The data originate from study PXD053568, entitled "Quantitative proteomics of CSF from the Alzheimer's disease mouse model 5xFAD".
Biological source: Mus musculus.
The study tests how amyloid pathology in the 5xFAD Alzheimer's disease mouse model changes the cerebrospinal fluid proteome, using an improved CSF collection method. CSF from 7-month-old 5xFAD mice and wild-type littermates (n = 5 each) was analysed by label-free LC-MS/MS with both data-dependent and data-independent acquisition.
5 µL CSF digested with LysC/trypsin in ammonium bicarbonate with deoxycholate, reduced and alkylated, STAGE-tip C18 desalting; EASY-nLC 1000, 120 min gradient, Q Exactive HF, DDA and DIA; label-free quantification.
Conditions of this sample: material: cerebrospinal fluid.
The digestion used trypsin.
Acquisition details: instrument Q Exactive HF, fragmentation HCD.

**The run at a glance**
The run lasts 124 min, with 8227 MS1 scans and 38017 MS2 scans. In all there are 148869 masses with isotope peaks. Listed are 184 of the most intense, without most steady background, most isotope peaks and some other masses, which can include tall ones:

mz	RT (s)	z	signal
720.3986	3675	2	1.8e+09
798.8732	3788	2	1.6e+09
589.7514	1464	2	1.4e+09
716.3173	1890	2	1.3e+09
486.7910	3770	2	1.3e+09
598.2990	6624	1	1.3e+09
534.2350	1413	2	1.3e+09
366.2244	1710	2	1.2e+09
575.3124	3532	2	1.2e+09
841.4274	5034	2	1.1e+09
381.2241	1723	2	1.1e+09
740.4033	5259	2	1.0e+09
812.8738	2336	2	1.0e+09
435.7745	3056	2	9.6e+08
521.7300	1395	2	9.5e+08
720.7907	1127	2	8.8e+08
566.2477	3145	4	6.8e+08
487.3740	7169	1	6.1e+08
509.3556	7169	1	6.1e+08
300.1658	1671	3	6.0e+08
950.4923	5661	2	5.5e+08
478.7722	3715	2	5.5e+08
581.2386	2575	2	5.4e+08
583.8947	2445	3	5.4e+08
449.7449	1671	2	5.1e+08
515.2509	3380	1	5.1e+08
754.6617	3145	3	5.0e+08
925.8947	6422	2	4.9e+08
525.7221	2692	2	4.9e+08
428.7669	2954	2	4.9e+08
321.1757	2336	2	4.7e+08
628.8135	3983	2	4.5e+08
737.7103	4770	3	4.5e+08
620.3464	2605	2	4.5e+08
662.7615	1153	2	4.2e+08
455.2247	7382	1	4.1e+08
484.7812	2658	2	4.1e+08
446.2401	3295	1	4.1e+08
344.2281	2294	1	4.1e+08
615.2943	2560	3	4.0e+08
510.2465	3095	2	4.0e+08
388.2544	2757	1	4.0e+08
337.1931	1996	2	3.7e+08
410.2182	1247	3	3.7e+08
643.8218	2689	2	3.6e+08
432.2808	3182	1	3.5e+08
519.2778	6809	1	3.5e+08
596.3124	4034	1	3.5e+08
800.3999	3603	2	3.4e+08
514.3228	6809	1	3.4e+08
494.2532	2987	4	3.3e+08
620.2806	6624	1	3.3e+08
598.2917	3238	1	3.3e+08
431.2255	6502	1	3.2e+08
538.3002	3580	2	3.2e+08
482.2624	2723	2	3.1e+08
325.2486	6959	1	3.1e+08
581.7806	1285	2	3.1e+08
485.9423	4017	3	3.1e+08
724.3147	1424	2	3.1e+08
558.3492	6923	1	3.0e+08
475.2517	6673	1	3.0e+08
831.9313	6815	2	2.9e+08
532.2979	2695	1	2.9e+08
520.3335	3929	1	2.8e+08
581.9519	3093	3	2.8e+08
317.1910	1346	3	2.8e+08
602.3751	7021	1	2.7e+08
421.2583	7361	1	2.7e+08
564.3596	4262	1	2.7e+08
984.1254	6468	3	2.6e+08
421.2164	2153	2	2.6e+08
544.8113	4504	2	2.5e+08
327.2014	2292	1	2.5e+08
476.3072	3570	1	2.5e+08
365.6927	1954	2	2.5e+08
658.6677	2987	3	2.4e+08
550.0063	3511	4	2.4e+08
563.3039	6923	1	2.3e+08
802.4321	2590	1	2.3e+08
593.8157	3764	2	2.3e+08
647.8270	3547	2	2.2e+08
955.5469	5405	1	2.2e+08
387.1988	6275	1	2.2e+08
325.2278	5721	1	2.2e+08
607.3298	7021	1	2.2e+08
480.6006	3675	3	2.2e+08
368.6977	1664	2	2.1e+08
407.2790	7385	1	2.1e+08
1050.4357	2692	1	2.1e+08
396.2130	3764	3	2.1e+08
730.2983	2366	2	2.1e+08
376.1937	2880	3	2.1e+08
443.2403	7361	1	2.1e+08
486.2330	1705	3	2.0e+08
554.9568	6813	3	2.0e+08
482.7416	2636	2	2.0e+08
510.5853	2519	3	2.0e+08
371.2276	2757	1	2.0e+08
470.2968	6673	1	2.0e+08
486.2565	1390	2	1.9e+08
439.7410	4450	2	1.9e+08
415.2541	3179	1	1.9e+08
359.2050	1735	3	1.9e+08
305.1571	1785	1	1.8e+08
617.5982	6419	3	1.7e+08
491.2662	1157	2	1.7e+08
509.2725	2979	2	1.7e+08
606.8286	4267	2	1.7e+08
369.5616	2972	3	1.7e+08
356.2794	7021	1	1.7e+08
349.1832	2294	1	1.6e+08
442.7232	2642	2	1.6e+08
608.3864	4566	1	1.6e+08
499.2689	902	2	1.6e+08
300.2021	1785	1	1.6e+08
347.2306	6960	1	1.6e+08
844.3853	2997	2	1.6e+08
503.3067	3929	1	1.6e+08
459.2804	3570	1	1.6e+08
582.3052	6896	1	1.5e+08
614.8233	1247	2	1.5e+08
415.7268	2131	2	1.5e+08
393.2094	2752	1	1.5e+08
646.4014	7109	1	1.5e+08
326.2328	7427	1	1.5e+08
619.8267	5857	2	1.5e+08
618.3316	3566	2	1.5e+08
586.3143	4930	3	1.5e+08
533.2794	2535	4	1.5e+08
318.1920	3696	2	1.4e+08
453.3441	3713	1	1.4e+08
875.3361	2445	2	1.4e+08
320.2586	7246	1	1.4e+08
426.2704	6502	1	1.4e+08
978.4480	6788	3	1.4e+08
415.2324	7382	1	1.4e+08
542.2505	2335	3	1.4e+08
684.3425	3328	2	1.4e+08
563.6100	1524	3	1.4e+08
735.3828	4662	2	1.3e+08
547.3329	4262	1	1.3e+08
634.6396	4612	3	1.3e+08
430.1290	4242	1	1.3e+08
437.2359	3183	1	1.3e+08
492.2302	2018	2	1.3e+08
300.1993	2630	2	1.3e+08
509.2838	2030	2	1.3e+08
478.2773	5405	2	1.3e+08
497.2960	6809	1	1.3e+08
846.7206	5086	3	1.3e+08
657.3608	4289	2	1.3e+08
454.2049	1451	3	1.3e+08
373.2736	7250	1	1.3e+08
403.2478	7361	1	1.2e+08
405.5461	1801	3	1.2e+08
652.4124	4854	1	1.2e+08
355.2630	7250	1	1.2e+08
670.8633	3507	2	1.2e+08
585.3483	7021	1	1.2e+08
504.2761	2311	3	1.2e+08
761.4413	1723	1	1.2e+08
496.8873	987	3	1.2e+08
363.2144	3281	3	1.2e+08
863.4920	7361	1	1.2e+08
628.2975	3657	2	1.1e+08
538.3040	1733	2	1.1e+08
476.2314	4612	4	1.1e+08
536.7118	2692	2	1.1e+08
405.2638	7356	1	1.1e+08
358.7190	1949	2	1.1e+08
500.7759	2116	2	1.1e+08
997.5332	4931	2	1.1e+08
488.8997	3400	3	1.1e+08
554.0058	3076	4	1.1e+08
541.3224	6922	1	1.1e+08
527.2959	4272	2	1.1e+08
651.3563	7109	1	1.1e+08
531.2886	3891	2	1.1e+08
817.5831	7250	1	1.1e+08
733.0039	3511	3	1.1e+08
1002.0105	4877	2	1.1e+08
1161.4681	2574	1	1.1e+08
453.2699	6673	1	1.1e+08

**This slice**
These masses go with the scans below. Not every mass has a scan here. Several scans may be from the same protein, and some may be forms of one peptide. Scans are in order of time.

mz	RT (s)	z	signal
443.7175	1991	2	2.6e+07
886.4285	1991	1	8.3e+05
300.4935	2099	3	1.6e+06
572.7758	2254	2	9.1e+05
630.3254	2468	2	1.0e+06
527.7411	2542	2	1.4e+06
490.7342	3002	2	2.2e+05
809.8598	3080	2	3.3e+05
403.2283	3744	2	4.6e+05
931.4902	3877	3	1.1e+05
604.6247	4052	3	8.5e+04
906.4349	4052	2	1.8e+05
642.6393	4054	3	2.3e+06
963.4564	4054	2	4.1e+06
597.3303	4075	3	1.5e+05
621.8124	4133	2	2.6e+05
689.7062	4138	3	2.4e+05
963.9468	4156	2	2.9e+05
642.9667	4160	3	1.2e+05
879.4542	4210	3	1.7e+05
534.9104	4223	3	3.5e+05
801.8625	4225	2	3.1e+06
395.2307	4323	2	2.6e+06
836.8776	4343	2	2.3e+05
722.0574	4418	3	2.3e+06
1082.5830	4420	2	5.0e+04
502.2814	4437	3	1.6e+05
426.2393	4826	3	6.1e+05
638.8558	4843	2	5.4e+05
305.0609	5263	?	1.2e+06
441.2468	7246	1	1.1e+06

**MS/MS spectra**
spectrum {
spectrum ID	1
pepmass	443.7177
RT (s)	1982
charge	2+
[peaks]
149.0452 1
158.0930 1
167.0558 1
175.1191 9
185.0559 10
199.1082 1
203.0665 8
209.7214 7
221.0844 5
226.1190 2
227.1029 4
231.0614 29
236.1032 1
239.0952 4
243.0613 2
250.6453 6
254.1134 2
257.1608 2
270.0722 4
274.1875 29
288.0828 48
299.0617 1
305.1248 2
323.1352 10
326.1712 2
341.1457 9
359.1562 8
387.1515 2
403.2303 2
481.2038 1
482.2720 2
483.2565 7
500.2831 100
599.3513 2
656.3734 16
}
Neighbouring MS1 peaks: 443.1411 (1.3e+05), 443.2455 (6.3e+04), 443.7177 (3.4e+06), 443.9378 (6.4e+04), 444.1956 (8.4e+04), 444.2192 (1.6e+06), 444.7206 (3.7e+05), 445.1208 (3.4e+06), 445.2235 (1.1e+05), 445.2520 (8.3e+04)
Candidates:
#1 DDGVPEVR | almost certain
Fragment assignments: y1-NH3 (158.0930); y1 (175.1191); internal PE-CO (199.1082); a2 (203.0665); internal PE (227.1029); b2 (231.0614); y4^2 (250.6453); y2-NH3 (257.1608); b3-H2O (270.0722); y2 (274.1875); b3 (288.0828); internal VPE (326.1712); a4 (359.1562); b4 (387.1515); y3 (403.2303); y4-H2O (482.2720); y4-NH3 (483.2565); y4 (500.2831); y5 (599.3513); y6 (656.3734)

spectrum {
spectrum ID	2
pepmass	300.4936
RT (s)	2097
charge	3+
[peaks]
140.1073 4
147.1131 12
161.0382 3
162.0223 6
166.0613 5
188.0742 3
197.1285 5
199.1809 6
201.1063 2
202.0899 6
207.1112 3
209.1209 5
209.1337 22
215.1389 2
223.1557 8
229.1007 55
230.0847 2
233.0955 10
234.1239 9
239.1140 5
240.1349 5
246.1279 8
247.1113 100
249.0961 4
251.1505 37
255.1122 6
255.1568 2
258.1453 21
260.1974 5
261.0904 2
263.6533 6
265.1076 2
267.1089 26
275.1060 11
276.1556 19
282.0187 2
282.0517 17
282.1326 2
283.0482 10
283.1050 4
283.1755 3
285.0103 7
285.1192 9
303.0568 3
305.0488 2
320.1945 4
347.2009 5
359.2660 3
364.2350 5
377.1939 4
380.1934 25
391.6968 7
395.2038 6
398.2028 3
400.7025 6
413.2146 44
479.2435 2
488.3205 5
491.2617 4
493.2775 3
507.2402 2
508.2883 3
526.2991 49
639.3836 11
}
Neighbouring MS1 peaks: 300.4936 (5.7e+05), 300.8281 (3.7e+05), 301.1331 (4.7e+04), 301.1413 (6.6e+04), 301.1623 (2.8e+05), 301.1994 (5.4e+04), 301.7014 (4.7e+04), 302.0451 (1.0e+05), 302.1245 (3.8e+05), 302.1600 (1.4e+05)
Candidates: no peptide assigned

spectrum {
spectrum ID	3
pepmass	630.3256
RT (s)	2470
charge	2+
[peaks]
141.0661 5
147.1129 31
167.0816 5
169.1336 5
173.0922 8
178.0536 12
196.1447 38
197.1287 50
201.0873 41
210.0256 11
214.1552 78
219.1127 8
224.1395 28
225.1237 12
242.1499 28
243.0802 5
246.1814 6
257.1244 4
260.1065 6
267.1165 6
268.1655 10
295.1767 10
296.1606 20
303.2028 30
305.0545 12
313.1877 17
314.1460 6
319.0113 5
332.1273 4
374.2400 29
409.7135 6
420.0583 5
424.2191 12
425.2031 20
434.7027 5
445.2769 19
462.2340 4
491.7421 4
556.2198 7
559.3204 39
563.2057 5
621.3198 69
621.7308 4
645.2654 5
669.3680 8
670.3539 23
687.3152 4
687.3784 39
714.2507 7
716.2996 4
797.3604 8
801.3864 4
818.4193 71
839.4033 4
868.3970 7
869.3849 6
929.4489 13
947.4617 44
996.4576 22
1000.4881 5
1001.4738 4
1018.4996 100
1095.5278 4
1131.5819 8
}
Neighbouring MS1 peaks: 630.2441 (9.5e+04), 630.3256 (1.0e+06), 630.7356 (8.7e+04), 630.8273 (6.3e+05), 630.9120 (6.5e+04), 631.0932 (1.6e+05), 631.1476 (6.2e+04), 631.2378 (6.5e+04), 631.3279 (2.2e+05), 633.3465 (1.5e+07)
Candidates:
#1 QLAEMQNAAGVK | almost certain
Fragment assignments: y1 (147.1129); internal AE-CO (173.0922); internal AE (201.0873); a2 (214.1552); b2-H2O (224.1395); b2-NH3 (225.1237); b2 (242.1499); y2 (246.1814); internal NAA (257.1244); internal MQ (260.1065); b3-H2O (295.1767); b3-NH3 (296.1606); y3 (303.2028); b3 (313.1877); internal QNA (314.1460); internal AEM (332.1273); y4 (374.2400); y8^2 (409.7135); b4-H2O (424.2191); b4-NH3 (425.2031); y5 (445.2769); y6 (559.3204); p-H2O^2 (621.3198); y7-NH3 (670.3539); y7 (687.3784); b7-H2O (797.3604); y8-NH3 (801.3864); y8 (818.4193); b8-H2O (868.3970); b8-NH3 (869.3849); y9-H2O (929.4489); y9 (947.4617); b10-H2O (996.4576); y10-H2O (1000.4881); y10-NH3 (1001.4738); y10 (1018.4996); b11-H2O (1095.5278); y11 (1131.5819)

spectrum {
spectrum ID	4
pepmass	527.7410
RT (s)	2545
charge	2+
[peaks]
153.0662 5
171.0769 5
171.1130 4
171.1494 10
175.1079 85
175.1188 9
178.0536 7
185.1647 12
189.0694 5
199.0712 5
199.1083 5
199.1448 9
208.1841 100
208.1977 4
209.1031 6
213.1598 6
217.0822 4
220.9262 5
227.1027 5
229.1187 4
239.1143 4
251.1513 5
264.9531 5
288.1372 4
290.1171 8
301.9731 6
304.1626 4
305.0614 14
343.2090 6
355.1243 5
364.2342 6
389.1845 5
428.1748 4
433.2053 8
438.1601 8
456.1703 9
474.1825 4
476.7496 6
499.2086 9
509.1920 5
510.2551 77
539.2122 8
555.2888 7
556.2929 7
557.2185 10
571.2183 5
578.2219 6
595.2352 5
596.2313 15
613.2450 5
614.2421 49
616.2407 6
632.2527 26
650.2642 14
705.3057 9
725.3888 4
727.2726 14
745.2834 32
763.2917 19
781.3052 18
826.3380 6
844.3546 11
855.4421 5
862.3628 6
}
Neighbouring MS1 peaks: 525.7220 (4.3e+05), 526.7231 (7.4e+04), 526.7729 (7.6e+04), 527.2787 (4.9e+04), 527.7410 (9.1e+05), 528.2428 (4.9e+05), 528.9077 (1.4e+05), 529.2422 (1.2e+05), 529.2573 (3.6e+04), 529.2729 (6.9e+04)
Candidates:
#1 ESSSTTGMVVG | more likely than not
Fragment assignments: y2 (175.1079); b2-H2O (199.0712); b2 (217.0822); internal GMV (288.1372); internal TGM (290.1171); internal TGMV (389.1845); b5-H2O (474.1825); b7-H2O (632.2527); b7 (650.2642); b8-H2O (763.2917); b8 (781.3052); b9-H2O (862.3628)

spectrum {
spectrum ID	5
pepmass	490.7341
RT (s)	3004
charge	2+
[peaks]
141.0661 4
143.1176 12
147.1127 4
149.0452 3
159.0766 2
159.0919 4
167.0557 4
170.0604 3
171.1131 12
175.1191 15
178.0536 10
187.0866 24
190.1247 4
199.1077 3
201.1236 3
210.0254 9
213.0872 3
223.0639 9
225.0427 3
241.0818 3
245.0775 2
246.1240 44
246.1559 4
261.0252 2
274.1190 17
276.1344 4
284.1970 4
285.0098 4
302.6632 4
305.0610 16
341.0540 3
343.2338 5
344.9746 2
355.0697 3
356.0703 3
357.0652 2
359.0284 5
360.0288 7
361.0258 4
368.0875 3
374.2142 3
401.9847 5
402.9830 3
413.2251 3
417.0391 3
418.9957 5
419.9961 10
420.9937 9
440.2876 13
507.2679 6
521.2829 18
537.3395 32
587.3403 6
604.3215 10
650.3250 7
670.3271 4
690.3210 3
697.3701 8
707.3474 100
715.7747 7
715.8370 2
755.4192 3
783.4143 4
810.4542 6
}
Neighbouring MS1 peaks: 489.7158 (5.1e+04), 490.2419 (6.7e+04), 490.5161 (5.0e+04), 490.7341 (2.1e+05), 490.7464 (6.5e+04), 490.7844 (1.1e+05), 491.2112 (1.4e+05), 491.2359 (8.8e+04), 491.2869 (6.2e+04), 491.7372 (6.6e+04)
Candidates:
#1 SWGEFQAR | almost certain
Fragment assignments: imm. W (159.0919); y1 (175.1191); a2 (246.1240); y2 (246.1559); b2 (274.1190); y3 (374.2142); y4 (521.2829); y5 (650.3250); y6-NH3 (690.3210); y6 (707.3474)

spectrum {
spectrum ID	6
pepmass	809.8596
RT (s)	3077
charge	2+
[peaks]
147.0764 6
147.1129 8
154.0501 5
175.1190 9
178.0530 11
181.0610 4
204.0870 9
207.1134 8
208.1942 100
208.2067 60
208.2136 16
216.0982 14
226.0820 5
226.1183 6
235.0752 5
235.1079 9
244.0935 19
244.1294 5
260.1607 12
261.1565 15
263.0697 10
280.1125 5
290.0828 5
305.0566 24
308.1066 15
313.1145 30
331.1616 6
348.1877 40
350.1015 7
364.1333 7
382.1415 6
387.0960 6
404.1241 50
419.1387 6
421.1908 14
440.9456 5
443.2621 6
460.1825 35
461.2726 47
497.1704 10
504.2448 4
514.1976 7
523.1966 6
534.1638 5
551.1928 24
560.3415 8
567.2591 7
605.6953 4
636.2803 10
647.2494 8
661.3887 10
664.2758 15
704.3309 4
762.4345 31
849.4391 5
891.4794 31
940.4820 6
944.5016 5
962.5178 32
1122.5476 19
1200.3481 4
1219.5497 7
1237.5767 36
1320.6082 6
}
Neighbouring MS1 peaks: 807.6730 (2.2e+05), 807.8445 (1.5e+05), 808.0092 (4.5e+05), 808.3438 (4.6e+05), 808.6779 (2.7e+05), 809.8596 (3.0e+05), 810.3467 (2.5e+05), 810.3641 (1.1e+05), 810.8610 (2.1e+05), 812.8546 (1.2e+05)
Candidates:
#1 FSM(ox)DC(cam)AETTVLSNK | almost certain
Fragment assignments: y1 (147.1129); a2 (207.1134); b2 (235.1079); y2-NH3 (244.1294); y2 (261.1565); y3-NH3 (331.1616); y3 (348.1877); internal SM(ox)D (350.1015); b3-H2O (364.1333); b3 (382.1415); y4-H2O (443.2621); y4 (461.2726); b4 (497.1704); y5 (560.3415); y6 (661.3887); y7 (762.4345); y8 (891.4794); y9-H2O (944.5016); y9 (962.5178); y10 (1122.5476); y11 (1237.5767); y12-CH4SO (1320.6082)

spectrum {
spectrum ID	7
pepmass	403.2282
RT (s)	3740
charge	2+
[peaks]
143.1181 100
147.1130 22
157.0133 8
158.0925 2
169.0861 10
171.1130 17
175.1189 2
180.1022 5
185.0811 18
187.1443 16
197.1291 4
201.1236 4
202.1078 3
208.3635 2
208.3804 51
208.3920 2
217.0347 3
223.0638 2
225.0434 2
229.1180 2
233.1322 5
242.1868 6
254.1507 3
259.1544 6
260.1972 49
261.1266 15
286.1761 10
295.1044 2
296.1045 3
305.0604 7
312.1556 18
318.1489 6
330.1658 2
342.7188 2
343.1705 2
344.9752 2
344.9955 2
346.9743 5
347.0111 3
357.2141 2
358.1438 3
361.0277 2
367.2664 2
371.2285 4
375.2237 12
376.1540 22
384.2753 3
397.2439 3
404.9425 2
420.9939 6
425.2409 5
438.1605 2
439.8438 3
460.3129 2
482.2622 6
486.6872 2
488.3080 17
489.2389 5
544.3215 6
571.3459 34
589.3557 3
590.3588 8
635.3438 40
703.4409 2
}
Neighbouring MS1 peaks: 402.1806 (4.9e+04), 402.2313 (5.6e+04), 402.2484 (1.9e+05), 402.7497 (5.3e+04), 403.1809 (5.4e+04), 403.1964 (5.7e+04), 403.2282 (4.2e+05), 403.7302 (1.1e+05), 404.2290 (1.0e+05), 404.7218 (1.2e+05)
Candidates:
#1 GLM(ox)LDLK | almost certain
Fragment assignments: a2 (143.1181); y1 (147.1130); b2 (171.1130); internal LD-CO (201.1236); internal LD (229.1180); internal LM(ox)-CO (233.1322); y2-H2O (242.1868); b3-CH4SO (254.1507); y2 (260.1972); internal LM(ox) (261.1266); b3 (318.1489); y3-H2O (357.2141); p-CH4SO^2 (371.2285); y3 (375.2237); internal M(ox)LD (376.1540); b5-CH4SO (482.2622); y4 (488.3080); internal LM(ox)LD (489.2389); y5-CH4SO (571.3459); y5 (635.3438)

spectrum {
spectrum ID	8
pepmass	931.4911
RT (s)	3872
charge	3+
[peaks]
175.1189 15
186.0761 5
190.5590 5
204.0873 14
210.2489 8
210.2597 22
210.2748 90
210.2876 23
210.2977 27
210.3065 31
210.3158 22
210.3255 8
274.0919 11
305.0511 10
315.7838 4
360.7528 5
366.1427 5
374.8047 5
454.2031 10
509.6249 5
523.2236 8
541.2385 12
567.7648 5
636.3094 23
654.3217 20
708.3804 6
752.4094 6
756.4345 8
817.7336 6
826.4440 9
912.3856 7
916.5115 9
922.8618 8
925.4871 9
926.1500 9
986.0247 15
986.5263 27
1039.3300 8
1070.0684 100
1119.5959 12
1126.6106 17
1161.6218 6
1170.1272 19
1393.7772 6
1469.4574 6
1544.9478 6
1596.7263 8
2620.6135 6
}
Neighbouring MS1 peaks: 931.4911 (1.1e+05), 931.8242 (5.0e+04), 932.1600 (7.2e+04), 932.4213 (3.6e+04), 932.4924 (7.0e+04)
Candidates:
#1 SQTHSLPAPEIQAPAVAPPRPQTQDR | about even
Fragment assignments: y1 (175.1189); b4 (454.2031); b5-H2O (523.2236); b5 (541.2385); b6-H2O (636.3094); b6 (654.3217); y13-NH3^2 (708.3804); y14^2 (752.4094); p-H2O^3 (925.4871); y18^2 (986.0247); y18^2 13C (986.5263); y20^2 (1070.0684); y21^2 (1126.6106); y22-NH3^2 (1161.6218); y22^2 (1170.1272)

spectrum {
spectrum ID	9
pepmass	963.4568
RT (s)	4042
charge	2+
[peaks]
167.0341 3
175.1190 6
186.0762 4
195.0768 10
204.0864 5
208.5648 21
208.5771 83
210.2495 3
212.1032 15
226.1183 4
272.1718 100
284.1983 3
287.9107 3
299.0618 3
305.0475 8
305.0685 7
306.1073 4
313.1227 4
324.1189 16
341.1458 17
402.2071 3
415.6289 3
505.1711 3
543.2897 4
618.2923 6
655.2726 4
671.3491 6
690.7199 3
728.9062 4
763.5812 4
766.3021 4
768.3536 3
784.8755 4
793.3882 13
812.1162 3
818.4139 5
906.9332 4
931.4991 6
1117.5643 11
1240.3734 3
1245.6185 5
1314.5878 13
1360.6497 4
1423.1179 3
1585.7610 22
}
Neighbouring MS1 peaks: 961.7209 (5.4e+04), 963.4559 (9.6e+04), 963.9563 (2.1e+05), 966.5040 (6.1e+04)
Candidates:
#1 NPEPQDQGELFQGVDPR | almost certain
Fragment assignments: y1 (175.1190); b2-NH3 (195.0768); b2 (212.1032); internal PQ (226.1183); y2 (272.1718); b3-NH3 (324.1189); b3 (341.1458); y5 (543.2897); internal PQDQGE (655.2726); y6 (671.3491); y14-NH3^2 (784.8755); y14^2 (793.3882); y7 (818.4139); y8 (931.4991); y10 (1117.5643); y11 (1245.6185); y12 (1360.6497); y14 (1585.7610)

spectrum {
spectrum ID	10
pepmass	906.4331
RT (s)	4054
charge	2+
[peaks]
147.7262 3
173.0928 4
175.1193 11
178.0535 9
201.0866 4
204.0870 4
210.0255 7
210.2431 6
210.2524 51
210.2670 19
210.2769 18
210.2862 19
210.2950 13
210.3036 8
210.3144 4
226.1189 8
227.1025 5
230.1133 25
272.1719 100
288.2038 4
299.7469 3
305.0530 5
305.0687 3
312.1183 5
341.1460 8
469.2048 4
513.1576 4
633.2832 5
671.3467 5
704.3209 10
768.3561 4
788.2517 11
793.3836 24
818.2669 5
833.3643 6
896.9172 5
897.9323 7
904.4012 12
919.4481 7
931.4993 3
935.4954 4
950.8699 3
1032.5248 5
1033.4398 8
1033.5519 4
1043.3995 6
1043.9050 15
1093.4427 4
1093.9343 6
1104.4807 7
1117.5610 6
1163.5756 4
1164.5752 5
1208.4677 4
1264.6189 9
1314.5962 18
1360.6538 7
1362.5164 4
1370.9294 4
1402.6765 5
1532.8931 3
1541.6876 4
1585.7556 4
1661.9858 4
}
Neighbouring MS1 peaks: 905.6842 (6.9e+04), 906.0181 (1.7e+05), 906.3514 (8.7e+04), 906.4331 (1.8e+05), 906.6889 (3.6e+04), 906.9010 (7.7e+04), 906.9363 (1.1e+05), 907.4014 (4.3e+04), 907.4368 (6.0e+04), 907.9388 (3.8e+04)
Relative to scan 9, the neutral mass is about 114.05 Da lighter. The two peak together, so the shorter may have broken off the longer in the ion source. The peaks in common include scan 9's y1, y2, y6, y8, y10, y12, y14 and y14^2. Shifted by that mass: that scan's b3 to 227.1025 (b2 here).
Candidates:
#1 PEPQDQGELFQGVDPR | highly likely
Fragment assignments: y1 (175.1193); b2 (227.1025); y2 (272.1719); internal PQD (341.1460); internal PQDQ (469.2048); y6 (671.3467); y14^2 (793.3836); y8 (931.4993); y10 (1117.5610); y12 (1360.6538); y14 (1585.7556)

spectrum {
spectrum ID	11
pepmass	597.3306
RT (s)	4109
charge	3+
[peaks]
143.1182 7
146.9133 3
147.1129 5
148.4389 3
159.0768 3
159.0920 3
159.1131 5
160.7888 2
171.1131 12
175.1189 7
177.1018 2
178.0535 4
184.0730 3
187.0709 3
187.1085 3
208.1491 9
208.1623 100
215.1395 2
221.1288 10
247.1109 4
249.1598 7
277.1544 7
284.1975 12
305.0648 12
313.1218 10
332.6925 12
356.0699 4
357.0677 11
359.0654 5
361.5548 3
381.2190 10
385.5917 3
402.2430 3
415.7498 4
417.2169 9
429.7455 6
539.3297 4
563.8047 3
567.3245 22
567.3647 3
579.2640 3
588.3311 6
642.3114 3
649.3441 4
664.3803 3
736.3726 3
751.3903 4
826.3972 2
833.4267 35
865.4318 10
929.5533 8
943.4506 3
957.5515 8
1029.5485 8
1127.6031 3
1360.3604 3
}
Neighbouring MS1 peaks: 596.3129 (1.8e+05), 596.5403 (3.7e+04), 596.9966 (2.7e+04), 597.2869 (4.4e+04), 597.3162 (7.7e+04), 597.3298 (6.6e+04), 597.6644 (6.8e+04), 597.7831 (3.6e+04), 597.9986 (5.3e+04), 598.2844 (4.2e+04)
Candidates:
#1 ERAPLPPPVPSQFQAR | almost certain
Fragment assignments: y1 (175.1189); b6^2 (332.6925); b7^2 (381.2190); y7^2 (417.2169); b8^2 (429.7455); a5 (539.3297); y10^2 (563.8047); b5 (567.3245); y5 (649.3441); b6 (664.3803); y6 (736.3726); y7 (833.4267); a9 (929.5533); b9 (957.5515); y9 (1029.5485)

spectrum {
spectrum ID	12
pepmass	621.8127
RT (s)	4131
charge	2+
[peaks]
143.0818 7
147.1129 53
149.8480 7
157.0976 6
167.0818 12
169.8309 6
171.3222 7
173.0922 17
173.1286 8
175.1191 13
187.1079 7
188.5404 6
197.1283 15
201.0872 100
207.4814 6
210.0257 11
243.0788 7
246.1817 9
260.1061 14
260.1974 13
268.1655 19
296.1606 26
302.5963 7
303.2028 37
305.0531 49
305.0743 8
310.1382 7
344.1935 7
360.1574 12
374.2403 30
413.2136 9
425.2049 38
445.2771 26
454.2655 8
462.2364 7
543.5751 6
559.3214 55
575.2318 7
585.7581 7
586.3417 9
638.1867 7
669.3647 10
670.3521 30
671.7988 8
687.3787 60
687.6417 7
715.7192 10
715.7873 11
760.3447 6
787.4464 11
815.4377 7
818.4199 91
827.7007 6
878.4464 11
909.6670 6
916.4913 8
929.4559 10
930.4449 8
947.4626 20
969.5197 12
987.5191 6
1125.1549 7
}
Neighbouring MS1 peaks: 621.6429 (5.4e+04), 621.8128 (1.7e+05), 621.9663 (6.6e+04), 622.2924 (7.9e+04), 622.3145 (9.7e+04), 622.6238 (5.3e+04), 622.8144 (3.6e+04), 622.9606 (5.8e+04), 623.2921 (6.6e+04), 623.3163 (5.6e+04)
Relative to scan 3, this peptide measures about 17.03 Da lighter. Recurring here: that scan's y2, y3, y4, y5, y6, y7, y8 and y9. Moved by the same mass: scan 3's b3 to 296.1606.
Candidates:
#1 (pyro)-QLAEMQNAAGVK | almost certain
Fragment assignments: internal AA (143.0818); y1 (147.1129); internal GV (157.0976); internal AE-CO (173.0922); a2 (197.1283); internal AE (201.0872); y2 (246.1817); internal MQ (260.1061); a3 (268.1655); b3 (296.1606); y3 (303.2028); y7^2 (344.1935); y4 (374.2403); b4 (425.2049); y5 (445.2771); y6 (559.3214); y7-NH3 (670.3521); y7 (687.3787); y8 (818.4199); y9-H2O (929.4559); y9-NH3 (930.4449); y9 (947.4626)

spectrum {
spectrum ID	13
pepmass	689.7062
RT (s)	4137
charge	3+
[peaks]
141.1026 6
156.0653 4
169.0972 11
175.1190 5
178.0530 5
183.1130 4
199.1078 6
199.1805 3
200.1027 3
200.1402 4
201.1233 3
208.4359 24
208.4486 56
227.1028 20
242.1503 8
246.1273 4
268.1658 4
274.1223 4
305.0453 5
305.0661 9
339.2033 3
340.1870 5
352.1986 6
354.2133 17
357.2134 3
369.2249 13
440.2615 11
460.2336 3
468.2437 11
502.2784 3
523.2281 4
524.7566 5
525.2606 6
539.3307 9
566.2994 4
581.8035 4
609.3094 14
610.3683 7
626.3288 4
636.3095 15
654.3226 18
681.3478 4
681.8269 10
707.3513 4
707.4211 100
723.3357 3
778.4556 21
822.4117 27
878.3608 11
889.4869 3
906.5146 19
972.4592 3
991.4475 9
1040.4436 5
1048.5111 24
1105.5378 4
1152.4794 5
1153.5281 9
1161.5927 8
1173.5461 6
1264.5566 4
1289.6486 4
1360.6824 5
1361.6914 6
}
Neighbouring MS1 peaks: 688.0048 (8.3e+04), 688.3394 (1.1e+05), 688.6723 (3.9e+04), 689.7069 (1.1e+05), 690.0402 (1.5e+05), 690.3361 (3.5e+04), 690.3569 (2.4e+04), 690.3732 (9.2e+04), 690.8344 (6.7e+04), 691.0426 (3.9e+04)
Candidates:
#1 SQTHSLPAPEIQAPAVAPPR | almost certain
Fragment assignments: internal PA-CO (141.1026); internal PA (169.0972); y1 (175.1190); internal SL-H2O (183.1130); internal PE-CO (199.1078); internal QA (200.1027); internal SL (201.1233); internal PE (227.1028); internal IQ (242.1503); internal PAV (268.1658); internal APAV (339.2033); internal PEI (340.1870); y3-NH3 (352.1986); y7^2 (354.2133); y3 (369.2249); y4 (440.2615); b9^2 (460.2336); internal PEIQ (468.2437); b5-H2O (523.2281); b10^2 (524.7566); b10^2 13C (525.2606); y5 (539.3307); y6 (610.3683); a6 (626.3288); b6-H2O (636.3095); b6 (654.3226); y7 (707.4211); y8 (778.4556); b8 (822.4117); y9-NH3 (889.4869); y9 (906.5146); b10 (1048.5111); b11 (1161.5927); b12 (1289.6486); b13 (1360.6824); b13 13C (1361.6914)

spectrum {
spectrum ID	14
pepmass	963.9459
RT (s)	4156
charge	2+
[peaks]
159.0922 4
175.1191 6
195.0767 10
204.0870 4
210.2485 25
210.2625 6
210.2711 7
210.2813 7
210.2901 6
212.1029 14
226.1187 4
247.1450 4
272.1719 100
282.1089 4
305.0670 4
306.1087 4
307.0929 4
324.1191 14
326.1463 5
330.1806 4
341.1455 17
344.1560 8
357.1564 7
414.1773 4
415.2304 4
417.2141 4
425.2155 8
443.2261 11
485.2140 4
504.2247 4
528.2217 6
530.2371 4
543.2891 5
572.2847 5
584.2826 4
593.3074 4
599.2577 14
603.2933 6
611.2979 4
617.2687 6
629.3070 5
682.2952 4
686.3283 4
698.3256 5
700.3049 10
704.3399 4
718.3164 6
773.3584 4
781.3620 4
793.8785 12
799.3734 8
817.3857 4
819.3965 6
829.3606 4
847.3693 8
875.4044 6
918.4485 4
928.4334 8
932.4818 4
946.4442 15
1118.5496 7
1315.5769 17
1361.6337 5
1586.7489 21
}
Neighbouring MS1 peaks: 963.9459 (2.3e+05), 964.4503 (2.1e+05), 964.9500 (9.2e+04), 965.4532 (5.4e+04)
Against scan 9, the neutral mass is about 0.98 Da heavier. Recurring here: that scan's b2, b3, y1, y2 and y5. Shifted by that mass: scan 9's y7 to 819.3965, y8 to 932.4818, y10 to 1118.5496, y12 to 1361.6337, y14 to 1586.7489.
Candidates:
#1 NPEPQDQGELFQ(deam)GVDPR | almost certain
Fragment assignments: y1 (175.1191); b2-NH3 (195.0767); b2 (212.1029); internal PQ (226.1187); y2 (272.1719); b3-NH3 (324.1191); b3 (341.1455); y5 (543.2891); y14^2 (793.8785); y7 (819.3965); y8 (932.4818); y10 (1118.5496); y12 (1361.6337); y14 (1586.7489)

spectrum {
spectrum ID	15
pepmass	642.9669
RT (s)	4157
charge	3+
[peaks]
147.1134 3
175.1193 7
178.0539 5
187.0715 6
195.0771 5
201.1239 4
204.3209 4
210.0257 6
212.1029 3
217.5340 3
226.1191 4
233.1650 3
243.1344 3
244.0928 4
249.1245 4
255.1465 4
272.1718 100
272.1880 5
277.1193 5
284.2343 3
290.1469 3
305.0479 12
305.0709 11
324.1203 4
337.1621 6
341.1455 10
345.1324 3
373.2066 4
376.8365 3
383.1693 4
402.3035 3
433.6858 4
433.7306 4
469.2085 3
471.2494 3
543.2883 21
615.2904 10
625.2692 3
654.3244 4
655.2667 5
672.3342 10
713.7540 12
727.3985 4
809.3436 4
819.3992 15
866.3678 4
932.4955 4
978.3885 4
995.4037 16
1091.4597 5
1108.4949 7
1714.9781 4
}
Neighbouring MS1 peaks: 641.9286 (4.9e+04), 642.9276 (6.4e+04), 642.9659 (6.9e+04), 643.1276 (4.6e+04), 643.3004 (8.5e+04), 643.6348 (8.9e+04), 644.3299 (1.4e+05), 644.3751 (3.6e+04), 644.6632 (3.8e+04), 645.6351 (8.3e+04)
Same neutral mass as scan 14, at another charge and at about the same time. The peaks in common include that scan's b2, b3, y1, y2, y5 and y7.
Candidates:
#1 NPEPQDQGELFQ(deam)GVDPR | almost certain
Fragment assignments: y1 (175.1193); internal GE (187.0715); b2-NH3 (195.0771); b2 (212.1029); internal PQ (226.1191); internal EL (243.1344); internal QD (244.0928); internal FQ(deam)-CO (249.1245); y2-NH3 (255.1465); y2 (272.1718); internal FQ(deam) (277.1193); b3-NH3 (324.1203); b3 (341.1455); y5 (543.2883); y11-NH3^2 (615.2904); y6-H2O (654.3244); internal PQDQGE (655.2667); y6 (672.3342); b7 (809.3436); y7 (819.3992); b8 (866.3678); b9-NH3 (978.3885); b9 (995.4037); b10-NH3 (1091.4597); b10 (1108.4949)

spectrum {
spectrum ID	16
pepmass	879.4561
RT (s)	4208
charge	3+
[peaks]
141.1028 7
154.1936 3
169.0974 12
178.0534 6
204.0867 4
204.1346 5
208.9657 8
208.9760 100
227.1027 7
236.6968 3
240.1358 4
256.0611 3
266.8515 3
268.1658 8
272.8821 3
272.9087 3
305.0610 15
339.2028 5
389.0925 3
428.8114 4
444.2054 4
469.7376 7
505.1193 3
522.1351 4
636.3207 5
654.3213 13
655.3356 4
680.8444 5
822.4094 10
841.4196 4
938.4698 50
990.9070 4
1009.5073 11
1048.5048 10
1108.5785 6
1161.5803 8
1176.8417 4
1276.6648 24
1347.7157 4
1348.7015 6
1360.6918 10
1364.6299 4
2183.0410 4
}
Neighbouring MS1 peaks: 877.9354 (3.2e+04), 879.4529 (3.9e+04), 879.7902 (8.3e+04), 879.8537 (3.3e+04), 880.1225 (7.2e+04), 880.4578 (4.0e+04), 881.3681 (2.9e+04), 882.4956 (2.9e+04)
Relative to scan 13, the neutral mass is about 569.25 Da heavier. Recurring here: scan 13's b6, b8, b10, b11 and b13. Shifted by that mass: that scan's y3 to 938.4698 (y8 here), y4 to 1009.5073 (y9 here), y5 to 1108.5785 (y10 here), y7 to 1276.6648 (y12 here), y8 to 1347.7157 (y13 here).
Candidates:
#1 SQTHSLPAPEIQAPAVAPPRPQTQD | highly likely
Fragment assignments: internal PA-CO (141.1028); internal PA (169.0974); internal PE (227.1027); internal APA (240.1358); internal PAV (268.1658); internal APAV (339.2028); y8^2 (469.7376); b6 (654.3213); b13^2 (680.8444); b8 (822.4094); y7 (841.4196); y8 (938.4698); y9 (1009.5073); b10 (1048.5048); y10 (1108.5785); b11 (1161.5803); y12 (1276.6648); y13 (1347.7157); b13 (1360.6918)

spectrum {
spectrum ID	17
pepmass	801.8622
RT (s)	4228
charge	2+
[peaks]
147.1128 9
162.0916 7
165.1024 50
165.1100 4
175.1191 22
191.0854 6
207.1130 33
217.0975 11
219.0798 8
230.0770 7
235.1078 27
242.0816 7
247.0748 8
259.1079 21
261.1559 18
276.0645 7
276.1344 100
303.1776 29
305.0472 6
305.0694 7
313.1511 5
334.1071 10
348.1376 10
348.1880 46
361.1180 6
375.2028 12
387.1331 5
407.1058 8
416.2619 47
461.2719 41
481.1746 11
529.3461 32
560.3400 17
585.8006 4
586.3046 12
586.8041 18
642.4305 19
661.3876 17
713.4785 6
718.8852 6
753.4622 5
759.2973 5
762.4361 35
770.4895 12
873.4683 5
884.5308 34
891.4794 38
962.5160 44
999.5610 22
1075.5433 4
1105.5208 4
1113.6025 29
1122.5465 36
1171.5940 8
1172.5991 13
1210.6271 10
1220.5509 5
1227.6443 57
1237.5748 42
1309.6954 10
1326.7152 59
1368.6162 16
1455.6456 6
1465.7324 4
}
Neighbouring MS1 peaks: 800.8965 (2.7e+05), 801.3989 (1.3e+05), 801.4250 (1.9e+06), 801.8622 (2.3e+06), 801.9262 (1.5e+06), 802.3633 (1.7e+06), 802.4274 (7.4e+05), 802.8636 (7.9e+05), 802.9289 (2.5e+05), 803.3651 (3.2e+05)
Against scan 6, the neutral mass is about 15.99 Da lighter. Recurring here: scan 6's y4, y5, y6, y7, y8, y9, y10 and y11. Moved by the same mass: that scan's b4 to 481.1746.
Candidates:
#1 FSMDC(cam)AETTVLSNK | almost certain
Fragment assignments: y1 (147.1128); a2 (207.1130); b2-H2O (217.0975); b2 (235.1078); y2 (261.1559); internal SMD (334.1071); b3-H2O (348.1376); y3 (348.1880); internal C(cam)AE (361.1180); internal MDC(cam) (407.1058); y4 (461.2719); b4 (481.1746); y5 (560.3400); y6 (661.3876); y7 (762.4361); y8-H2O (873.4683); y8 (891.4794); y9 (962.5160); y10-NH3 (1105.5208); y10 (1122.5465); y11-NH3 (1220.5509); y11 (1237.5748); y12 (1368.6162); y13 (1455.6456)
Apparently also in the isolation window: FQVNNDNQLLLQR, 2+, precursor 801.43. Ions: y1 (175.1191); b2 (276.1344); y2 (303.1776); b3 (375.2028); y3 (416.2619); y4 (529.3461); y5 (642.4305); y6 (770.4895); y7 (884.5308); y8 (999.5610); y9 (1113.6025); y10 (1227.6443); y11 (1326.7152)

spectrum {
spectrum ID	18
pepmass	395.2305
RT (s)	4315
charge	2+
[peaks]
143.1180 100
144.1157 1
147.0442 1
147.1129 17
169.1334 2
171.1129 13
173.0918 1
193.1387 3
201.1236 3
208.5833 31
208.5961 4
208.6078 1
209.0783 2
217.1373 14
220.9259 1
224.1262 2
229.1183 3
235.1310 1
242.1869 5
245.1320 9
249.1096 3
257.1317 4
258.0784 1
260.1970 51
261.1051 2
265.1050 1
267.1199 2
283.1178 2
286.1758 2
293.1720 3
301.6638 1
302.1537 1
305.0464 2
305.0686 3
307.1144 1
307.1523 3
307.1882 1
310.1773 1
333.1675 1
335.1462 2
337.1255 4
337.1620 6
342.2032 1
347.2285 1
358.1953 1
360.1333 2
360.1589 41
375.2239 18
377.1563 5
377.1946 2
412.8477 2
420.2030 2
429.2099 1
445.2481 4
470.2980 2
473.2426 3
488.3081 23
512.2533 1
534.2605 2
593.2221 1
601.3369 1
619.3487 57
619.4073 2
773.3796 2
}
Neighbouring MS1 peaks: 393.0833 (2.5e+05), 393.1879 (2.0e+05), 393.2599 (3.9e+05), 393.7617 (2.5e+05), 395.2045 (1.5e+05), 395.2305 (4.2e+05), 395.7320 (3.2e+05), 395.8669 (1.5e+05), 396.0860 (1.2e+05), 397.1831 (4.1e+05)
Compared with scan 7, the neutral mass is about 16.00 Da lighter. The peaks in common include that scan's b2, y1, y2, y3 and y4. Moved by the same mass: that scan's b3 to 302.1537, y5 to 619.3487.
Candidates:
#1 GLMLDLK | almost certain
Fragment assignments: a2 (143.1180); y1 (147.1129); b2 (171.1129); internal LD-CO (201.1236); internal LM-CO (217.1373); internal LD (229.1183); y2-H2O (242.1869); internal LM (245.1320); y2 (260.1970); y5-NH3^2 (301.6638); b3 (302.1537); y5^2 (310.1773); internal LDL (342.2032); y3-NH3 (358.1953); internal MLD (360.1589); y3 (375.2239); y4-H2O (470.2980); internal LMLD (473.2426); y4 (488.3081); b5-H2O (512.2533); y5-H2O (601.3369); y5 (619.3487)

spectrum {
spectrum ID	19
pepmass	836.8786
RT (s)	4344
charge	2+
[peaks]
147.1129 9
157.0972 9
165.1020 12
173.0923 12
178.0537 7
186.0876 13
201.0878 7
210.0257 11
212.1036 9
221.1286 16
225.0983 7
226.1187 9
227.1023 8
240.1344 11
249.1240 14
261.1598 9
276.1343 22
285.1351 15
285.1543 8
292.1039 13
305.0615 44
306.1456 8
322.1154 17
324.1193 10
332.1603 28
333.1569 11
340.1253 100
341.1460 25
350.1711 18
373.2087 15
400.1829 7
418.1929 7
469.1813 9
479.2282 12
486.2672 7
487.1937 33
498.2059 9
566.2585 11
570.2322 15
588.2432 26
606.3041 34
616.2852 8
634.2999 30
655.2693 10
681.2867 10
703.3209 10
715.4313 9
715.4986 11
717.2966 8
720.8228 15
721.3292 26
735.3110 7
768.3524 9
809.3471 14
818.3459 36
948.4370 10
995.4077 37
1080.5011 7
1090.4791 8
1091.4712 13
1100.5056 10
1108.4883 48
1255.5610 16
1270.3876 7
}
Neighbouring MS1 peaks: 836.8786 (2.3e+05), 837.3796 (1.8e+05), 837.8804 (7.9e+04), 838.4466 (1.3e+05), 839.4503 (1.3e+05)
Relative to scan 9, the neutral mass is about 253.16 Da lighter. The peaks in common include that scan's b2 and b3. Moved by the same mass: scan 9's y6 to 418.1929 (y4 here).
Candidates:
#1 NPEPQDQGELFQGVD | almost certain
Fragment assignments: b2 (212.1036); internal QGV (285.1543); b3-NH3 (324.1193); internal FQG (333.1569); b3 (341.1460); y4-H2O (400.1829); y4 (418.1929); b5 (566.2585); internal PQDQGE (655.2693); b6 (681.2867); b7 (809.3471); b9 (995.4077); a10 (1080.5011); b10-H2O (1090.4791); b10-NH3 (1091.4712); b10 (1108.4883); b11 (1255.5610)

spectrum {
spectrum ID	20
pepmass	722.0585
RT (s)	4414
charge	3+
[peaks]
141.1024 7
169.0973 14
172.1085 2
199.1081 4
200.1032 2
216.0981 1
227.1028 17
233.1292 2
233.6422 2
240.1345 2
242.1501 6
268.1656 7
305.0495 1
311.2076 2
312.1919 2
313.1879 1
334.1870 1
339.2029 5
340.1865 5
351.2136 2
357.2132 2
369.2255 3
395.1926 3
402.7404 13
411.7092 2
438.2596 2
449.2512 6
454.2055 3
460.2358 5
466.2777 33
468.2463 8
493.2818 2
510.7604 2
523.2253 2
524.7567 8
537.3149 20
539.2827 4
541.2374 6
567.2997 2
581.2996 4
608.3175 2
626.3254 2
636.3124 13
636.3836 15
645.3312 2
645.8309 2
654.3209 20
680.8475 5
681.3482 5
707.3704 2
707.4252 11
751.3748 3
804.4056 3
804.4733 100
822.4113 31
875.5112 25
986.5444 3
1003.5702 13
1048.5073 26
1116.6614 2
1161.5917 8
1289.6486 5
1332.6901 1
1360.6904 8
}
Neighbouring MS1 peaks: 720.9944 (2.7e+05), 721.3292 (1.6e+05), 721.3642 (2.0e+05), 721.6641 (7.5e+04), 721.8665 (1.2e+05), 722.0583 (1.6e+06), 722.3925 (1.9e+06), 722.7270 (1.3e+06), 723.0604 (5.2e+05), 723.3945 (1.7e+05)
Against scan 13, this peptide measures about 97.06 Da heavier. Shared peaks include that scan's b6, b8, b9^2, b10, b10^2, b11, b12 and b13. Moved by the same mass: scan 13's y3 to 466.2777 (y4 here), y4 to 537.3149 (y5 here), y5 to 636.3836 (y6 here), y6 to 707.4252 (y7 here), y7 to 804.4733 (y8 here).
Candidates:
#1 SQTHSLPAPEIQAPAVAPPRP | almost certain
Fragment assignments: internal PA-CO (141.1024); internal PA (169.0973); internal QA-CO (172.1085); internal PE-CO (199.1081); internal QA (200.1032); b2 (216.0981); internal PE (227.1028); y4^2 (233.6422); internal APA (240.1345); internal IQ (242.1501); internal PAV (268.1656); internal IQA (313.1879); internal APAV (339.2029); internal PEI (340.1865); y3-H2O (351.2136); y3 (369.2255); internal PAPE (395.1926); y8^2 (402.7404); b8^2 (411.7092); y9^2 (438.2596); y4-NH3 (449.2512); b4 (454.2055); b9^2 (460.2358); y4 (466.2777); internal PEIQ (468.2463); b5-H2O (523.2253); b10^2 (524.7567); y5 (537.3149); internal PEIQA (539.2827); b5 (541.2374); b11^2 (581.2996); a6 (626.3254); b6-H2O (636.3124); y6 (636.3836); b12^2 (645.3312); b12^2 13C (645.8309); b6 (654.3209); b13^2 (680.8475); b13^2 13C (681.3482); y7 (707.4252); b7 (751.3748); b8-H2O (804.4056); y8 (804.4733); b8 (822.4113); y9 (875.5112); y10-NH3 (986.5444); y10 (1003.5702); b10 (1048.5073); y11 (1116.6614); b11 (1161.5917); b12 (1289.6486); a13 (1332.6901); b13 (1360.6904)

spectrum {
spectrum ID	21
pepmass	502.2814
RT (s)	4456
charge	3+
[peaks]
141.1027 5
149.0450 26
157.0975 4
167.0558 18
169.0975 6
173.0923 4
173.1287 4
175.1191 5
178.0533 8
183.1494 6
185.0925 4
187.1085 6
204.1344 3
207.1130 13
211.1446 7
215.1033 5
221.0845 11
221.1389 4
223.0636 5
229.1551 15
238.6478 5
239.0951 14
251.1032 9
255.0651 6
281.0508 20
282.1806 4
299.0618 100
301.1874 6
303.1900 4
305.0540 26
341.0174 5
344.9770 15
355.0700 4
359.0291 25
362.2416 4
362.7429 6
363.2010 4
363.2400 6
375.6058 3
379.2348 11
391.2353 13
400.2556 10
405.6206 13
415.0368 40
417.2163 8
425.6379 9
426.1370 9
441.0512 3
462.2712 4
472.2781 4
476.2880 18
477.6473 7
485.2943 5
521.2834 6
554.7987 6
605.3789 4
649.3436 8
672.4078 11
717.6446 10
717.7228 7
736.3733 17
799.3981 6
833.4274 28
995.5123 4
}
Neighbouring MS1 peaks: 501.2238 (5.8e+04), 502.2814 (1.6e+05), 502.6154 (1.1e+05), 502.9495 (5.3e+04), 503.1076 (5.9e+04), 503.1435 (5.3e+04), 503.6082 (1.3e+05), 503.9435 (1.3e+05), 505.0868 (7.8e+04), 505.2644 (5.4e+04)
Relative to scan 11, the neutral mass is about 285.15 Da lighter. Shared peaks include scan 11's y1, y5, y6, y7 and y7^2. Moved by the same mass: scan 11's b5 to 282.1806 (b3 here), b6 to 379.2348 (b4 here), b9 to 672.4078 (b7 here).
Candidates:
#1 APLPPPVPSQFQAR | almost certain
Fragment assignments: a2 (141.1027); b2 (169.0975); y1 (175.1191); b3 (282.1806); b4 (379.2348); y7^2 (417.2163); b5 (476.2880); y4 (521.2834); y10-H2O^2 (554.7987); y5 (649.3436); b7 (672.4078); y6 (736.3733); y7 (833.4274)

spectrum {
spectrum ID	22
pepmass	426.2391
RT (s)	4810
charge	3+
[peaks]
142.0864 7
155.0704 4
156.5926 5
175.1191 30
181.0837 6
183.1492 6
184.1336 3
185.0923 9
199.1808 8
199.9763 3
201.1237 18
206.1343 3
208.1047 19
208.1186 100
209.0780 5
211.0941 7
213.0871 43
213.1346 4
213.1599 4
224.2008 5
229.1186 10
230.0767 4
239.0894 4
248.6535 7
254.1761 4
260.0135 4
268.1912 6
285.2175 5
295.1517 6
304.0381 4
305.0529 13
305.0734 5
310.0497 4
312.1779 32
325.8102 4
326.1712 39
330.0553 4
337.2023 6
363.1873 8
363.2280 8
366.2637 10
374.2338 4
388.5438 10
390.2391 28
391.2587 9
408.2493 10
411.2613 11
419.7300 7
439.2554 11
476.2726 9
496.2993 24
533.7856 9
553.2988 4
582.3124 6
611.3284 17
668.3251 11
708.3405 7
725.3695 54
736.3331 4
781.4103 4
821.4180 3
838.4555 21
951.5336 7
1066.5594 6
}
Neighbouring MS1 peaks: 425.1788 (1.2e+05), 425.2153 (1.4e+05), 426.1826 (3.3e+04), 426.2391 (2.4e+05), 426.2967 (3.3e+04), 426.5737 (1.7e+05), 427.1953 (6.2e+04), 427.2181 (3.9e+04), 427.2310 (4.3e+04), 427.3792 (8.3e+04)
Candidates:
#1 LPDLINDALHR | almost certain
Fragment assignments: y2^2 (156.5926); y1 (175.1191); a2 (183.1492); internal PD-CO (185.0923); internal DL-CO (201.1237); internal PD (213.0871); y3^2 (213.1346); internal DL (229.1186); internal ND (230.0767); y4^2 (248.6535); y2-NH3 (295.1517); y2 (312.1779); b3 (326.1712); y6^2 (363.1873); y10^3 (388.5438); a4 (411.2613); y7^2 (419.7300); b4 (439.2554); y8^2 (476.2726); y4 (496.2993); y9^2 (533.7856); internal PDLIN (553.2988); y10^2 (582.3124); y5 (611.3284); internal PDLIND (668.3251); y6-NH3 (708.3405); y6 (725.3695); b7 (781.4103); y7 (838.4555); y8 (951.5336); y9 (1066.5594)

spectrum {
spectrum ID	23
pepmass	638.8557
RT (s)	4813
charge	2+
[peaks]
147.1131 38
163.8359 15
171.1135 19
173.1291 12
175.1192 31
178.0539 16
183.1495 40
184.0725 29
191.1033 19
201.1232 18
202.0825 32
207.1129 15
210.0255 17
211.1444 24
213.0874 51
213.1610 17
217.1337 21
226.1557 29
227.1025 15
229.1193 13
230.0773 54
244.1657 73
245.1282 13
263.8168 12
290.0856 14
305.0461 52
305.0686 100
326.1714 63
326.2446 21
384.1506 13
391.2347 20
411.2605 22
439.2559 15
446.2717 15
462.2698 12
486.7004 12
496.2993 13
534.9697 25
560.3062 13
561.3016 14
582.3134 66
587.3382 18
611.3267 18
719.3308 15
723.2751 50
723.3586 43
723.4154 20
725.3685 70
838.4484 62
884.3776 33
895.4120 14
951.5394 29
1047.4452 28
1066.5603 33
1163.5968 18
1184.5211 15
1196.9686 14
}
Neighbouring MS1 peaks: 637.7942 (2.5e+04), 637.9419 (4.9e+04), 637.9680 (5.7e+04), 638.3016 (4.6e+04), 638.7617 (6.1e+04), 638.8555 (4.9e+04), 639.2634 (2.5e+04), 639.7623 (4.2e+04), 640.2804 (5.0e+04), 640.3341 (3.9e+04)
Same neutral mass as scan 22, at another charge and at about the same time. The peaks in common include that scan's y1, y4, y5, y6, y7, y8, y9 and y10^2.
Candidates:
#1 LPDLINDALHR | almost certain
Fragment assignments: y1 (175.1192); a2 (183.1495); b2 (211.1444); b3 (326.1714); a4 (411.2605); b4 (439.2559); y4 (496.2993); y10^2 (582.3134); y5 (611.3267); y6 (725.3685); y7 (838.4484); y8 (951.5394); y9 (1066.5603)

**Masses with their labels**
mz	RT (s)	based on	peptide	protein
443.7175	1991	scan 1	DDGVPEVR	Vgf
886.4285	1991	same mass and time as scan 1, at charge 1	DDGVPEVR	Vgf
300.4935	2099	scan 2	no label	-
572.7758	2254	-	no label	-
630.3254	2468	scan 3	QLAEMQNAAGVK	Nrxn3
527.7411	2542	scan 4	ESSSTTGMVVG (uncertain)	Nrxn3 (or a close relative), if the peptide is right
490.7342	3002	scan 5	SWGEFQAR	Vgf
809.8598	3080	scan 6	FSM(ox)DC(cam)AETTVLSNK	Nrxn3
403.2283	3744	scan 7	GLM(ox)LDLK	Nrxn3
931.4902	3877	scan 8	SQTHSLPAPEIQAPAVAPPRPQTQDR (uncertain)	Vgf, if the peptide is right
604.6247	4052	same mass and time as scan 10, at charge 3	PEPQDQGELFQGVDPR	Vgf
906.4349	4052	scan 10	PEPQDQGELFQGVDPR	Vgf
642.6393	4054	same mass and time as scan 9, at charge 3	NPEPQDQGELFQGVDPR	Vgf
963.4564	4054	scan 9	NPEPQDQGELFQGVDPR	Vgf
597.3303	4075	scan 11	ERAPLPPPVPSQFQAR	Vgf
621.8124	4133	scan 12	(pyro)-QLAEMQNAAGVK	Nrxn3
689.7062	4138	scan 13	SQTHSLPAPEIQAPAVAPPR	Vgf
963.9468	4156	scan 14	NPEPQDQGELFQ(deam)GVDPR	Vgf
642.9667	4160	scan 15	NPEPQDQGELFQ(deam)GVDPR	Vgf
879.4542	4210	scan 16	SQTHSLPAPEIQAPAVAPPRPQTQD	Vgf
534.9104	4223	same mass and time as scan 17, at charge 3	FSMDC(cam)AETTVLSNK	Nrxn3
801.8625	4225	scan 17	FSMDC(cam)AETTVLSNK	Nrxn3
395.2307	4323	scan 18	GLMLDLK	Nrxn3
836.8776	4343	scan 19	NPEPQDQGELFQGVD	Vgf
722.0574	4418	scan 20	SQTHSLPAPEIQAPAVAPPRP	Vgf
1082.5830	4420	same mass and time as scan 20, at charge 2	SQTHSLPAPEIQAPAVAPPRP	Vgf
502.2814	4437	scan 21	APLPPPVPSQFQAR	Vgf
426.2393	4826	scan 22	LPDLINDALHR	Nrxn3
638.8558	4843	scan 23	LPDLINDALHR	Nrxn3
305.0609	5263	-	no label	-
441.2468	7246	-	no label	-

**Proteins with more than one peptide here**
- Scans 1, 5, 9, 10, 11, 13, 14, 15, 16, 19, 20 and 21: 10 peptides of Neurosecretory protein VGF (Vgf, Q0VGU4). These scans cover residues 54-61, 65-81, 123-147, 212-219 and 222-237 of its 617 residues. Scan 8 may belong here too.
- Scans 3, 6, 7, 12, 17, 18, 22 and 23: 4 peptides of Neurexin-3 (Nrxn3, Q6P9K9). These scans cover residues 89-102, 174-180, 625-636 and 1028-1038 of its 1571 residues. Scan 4 may belong here too.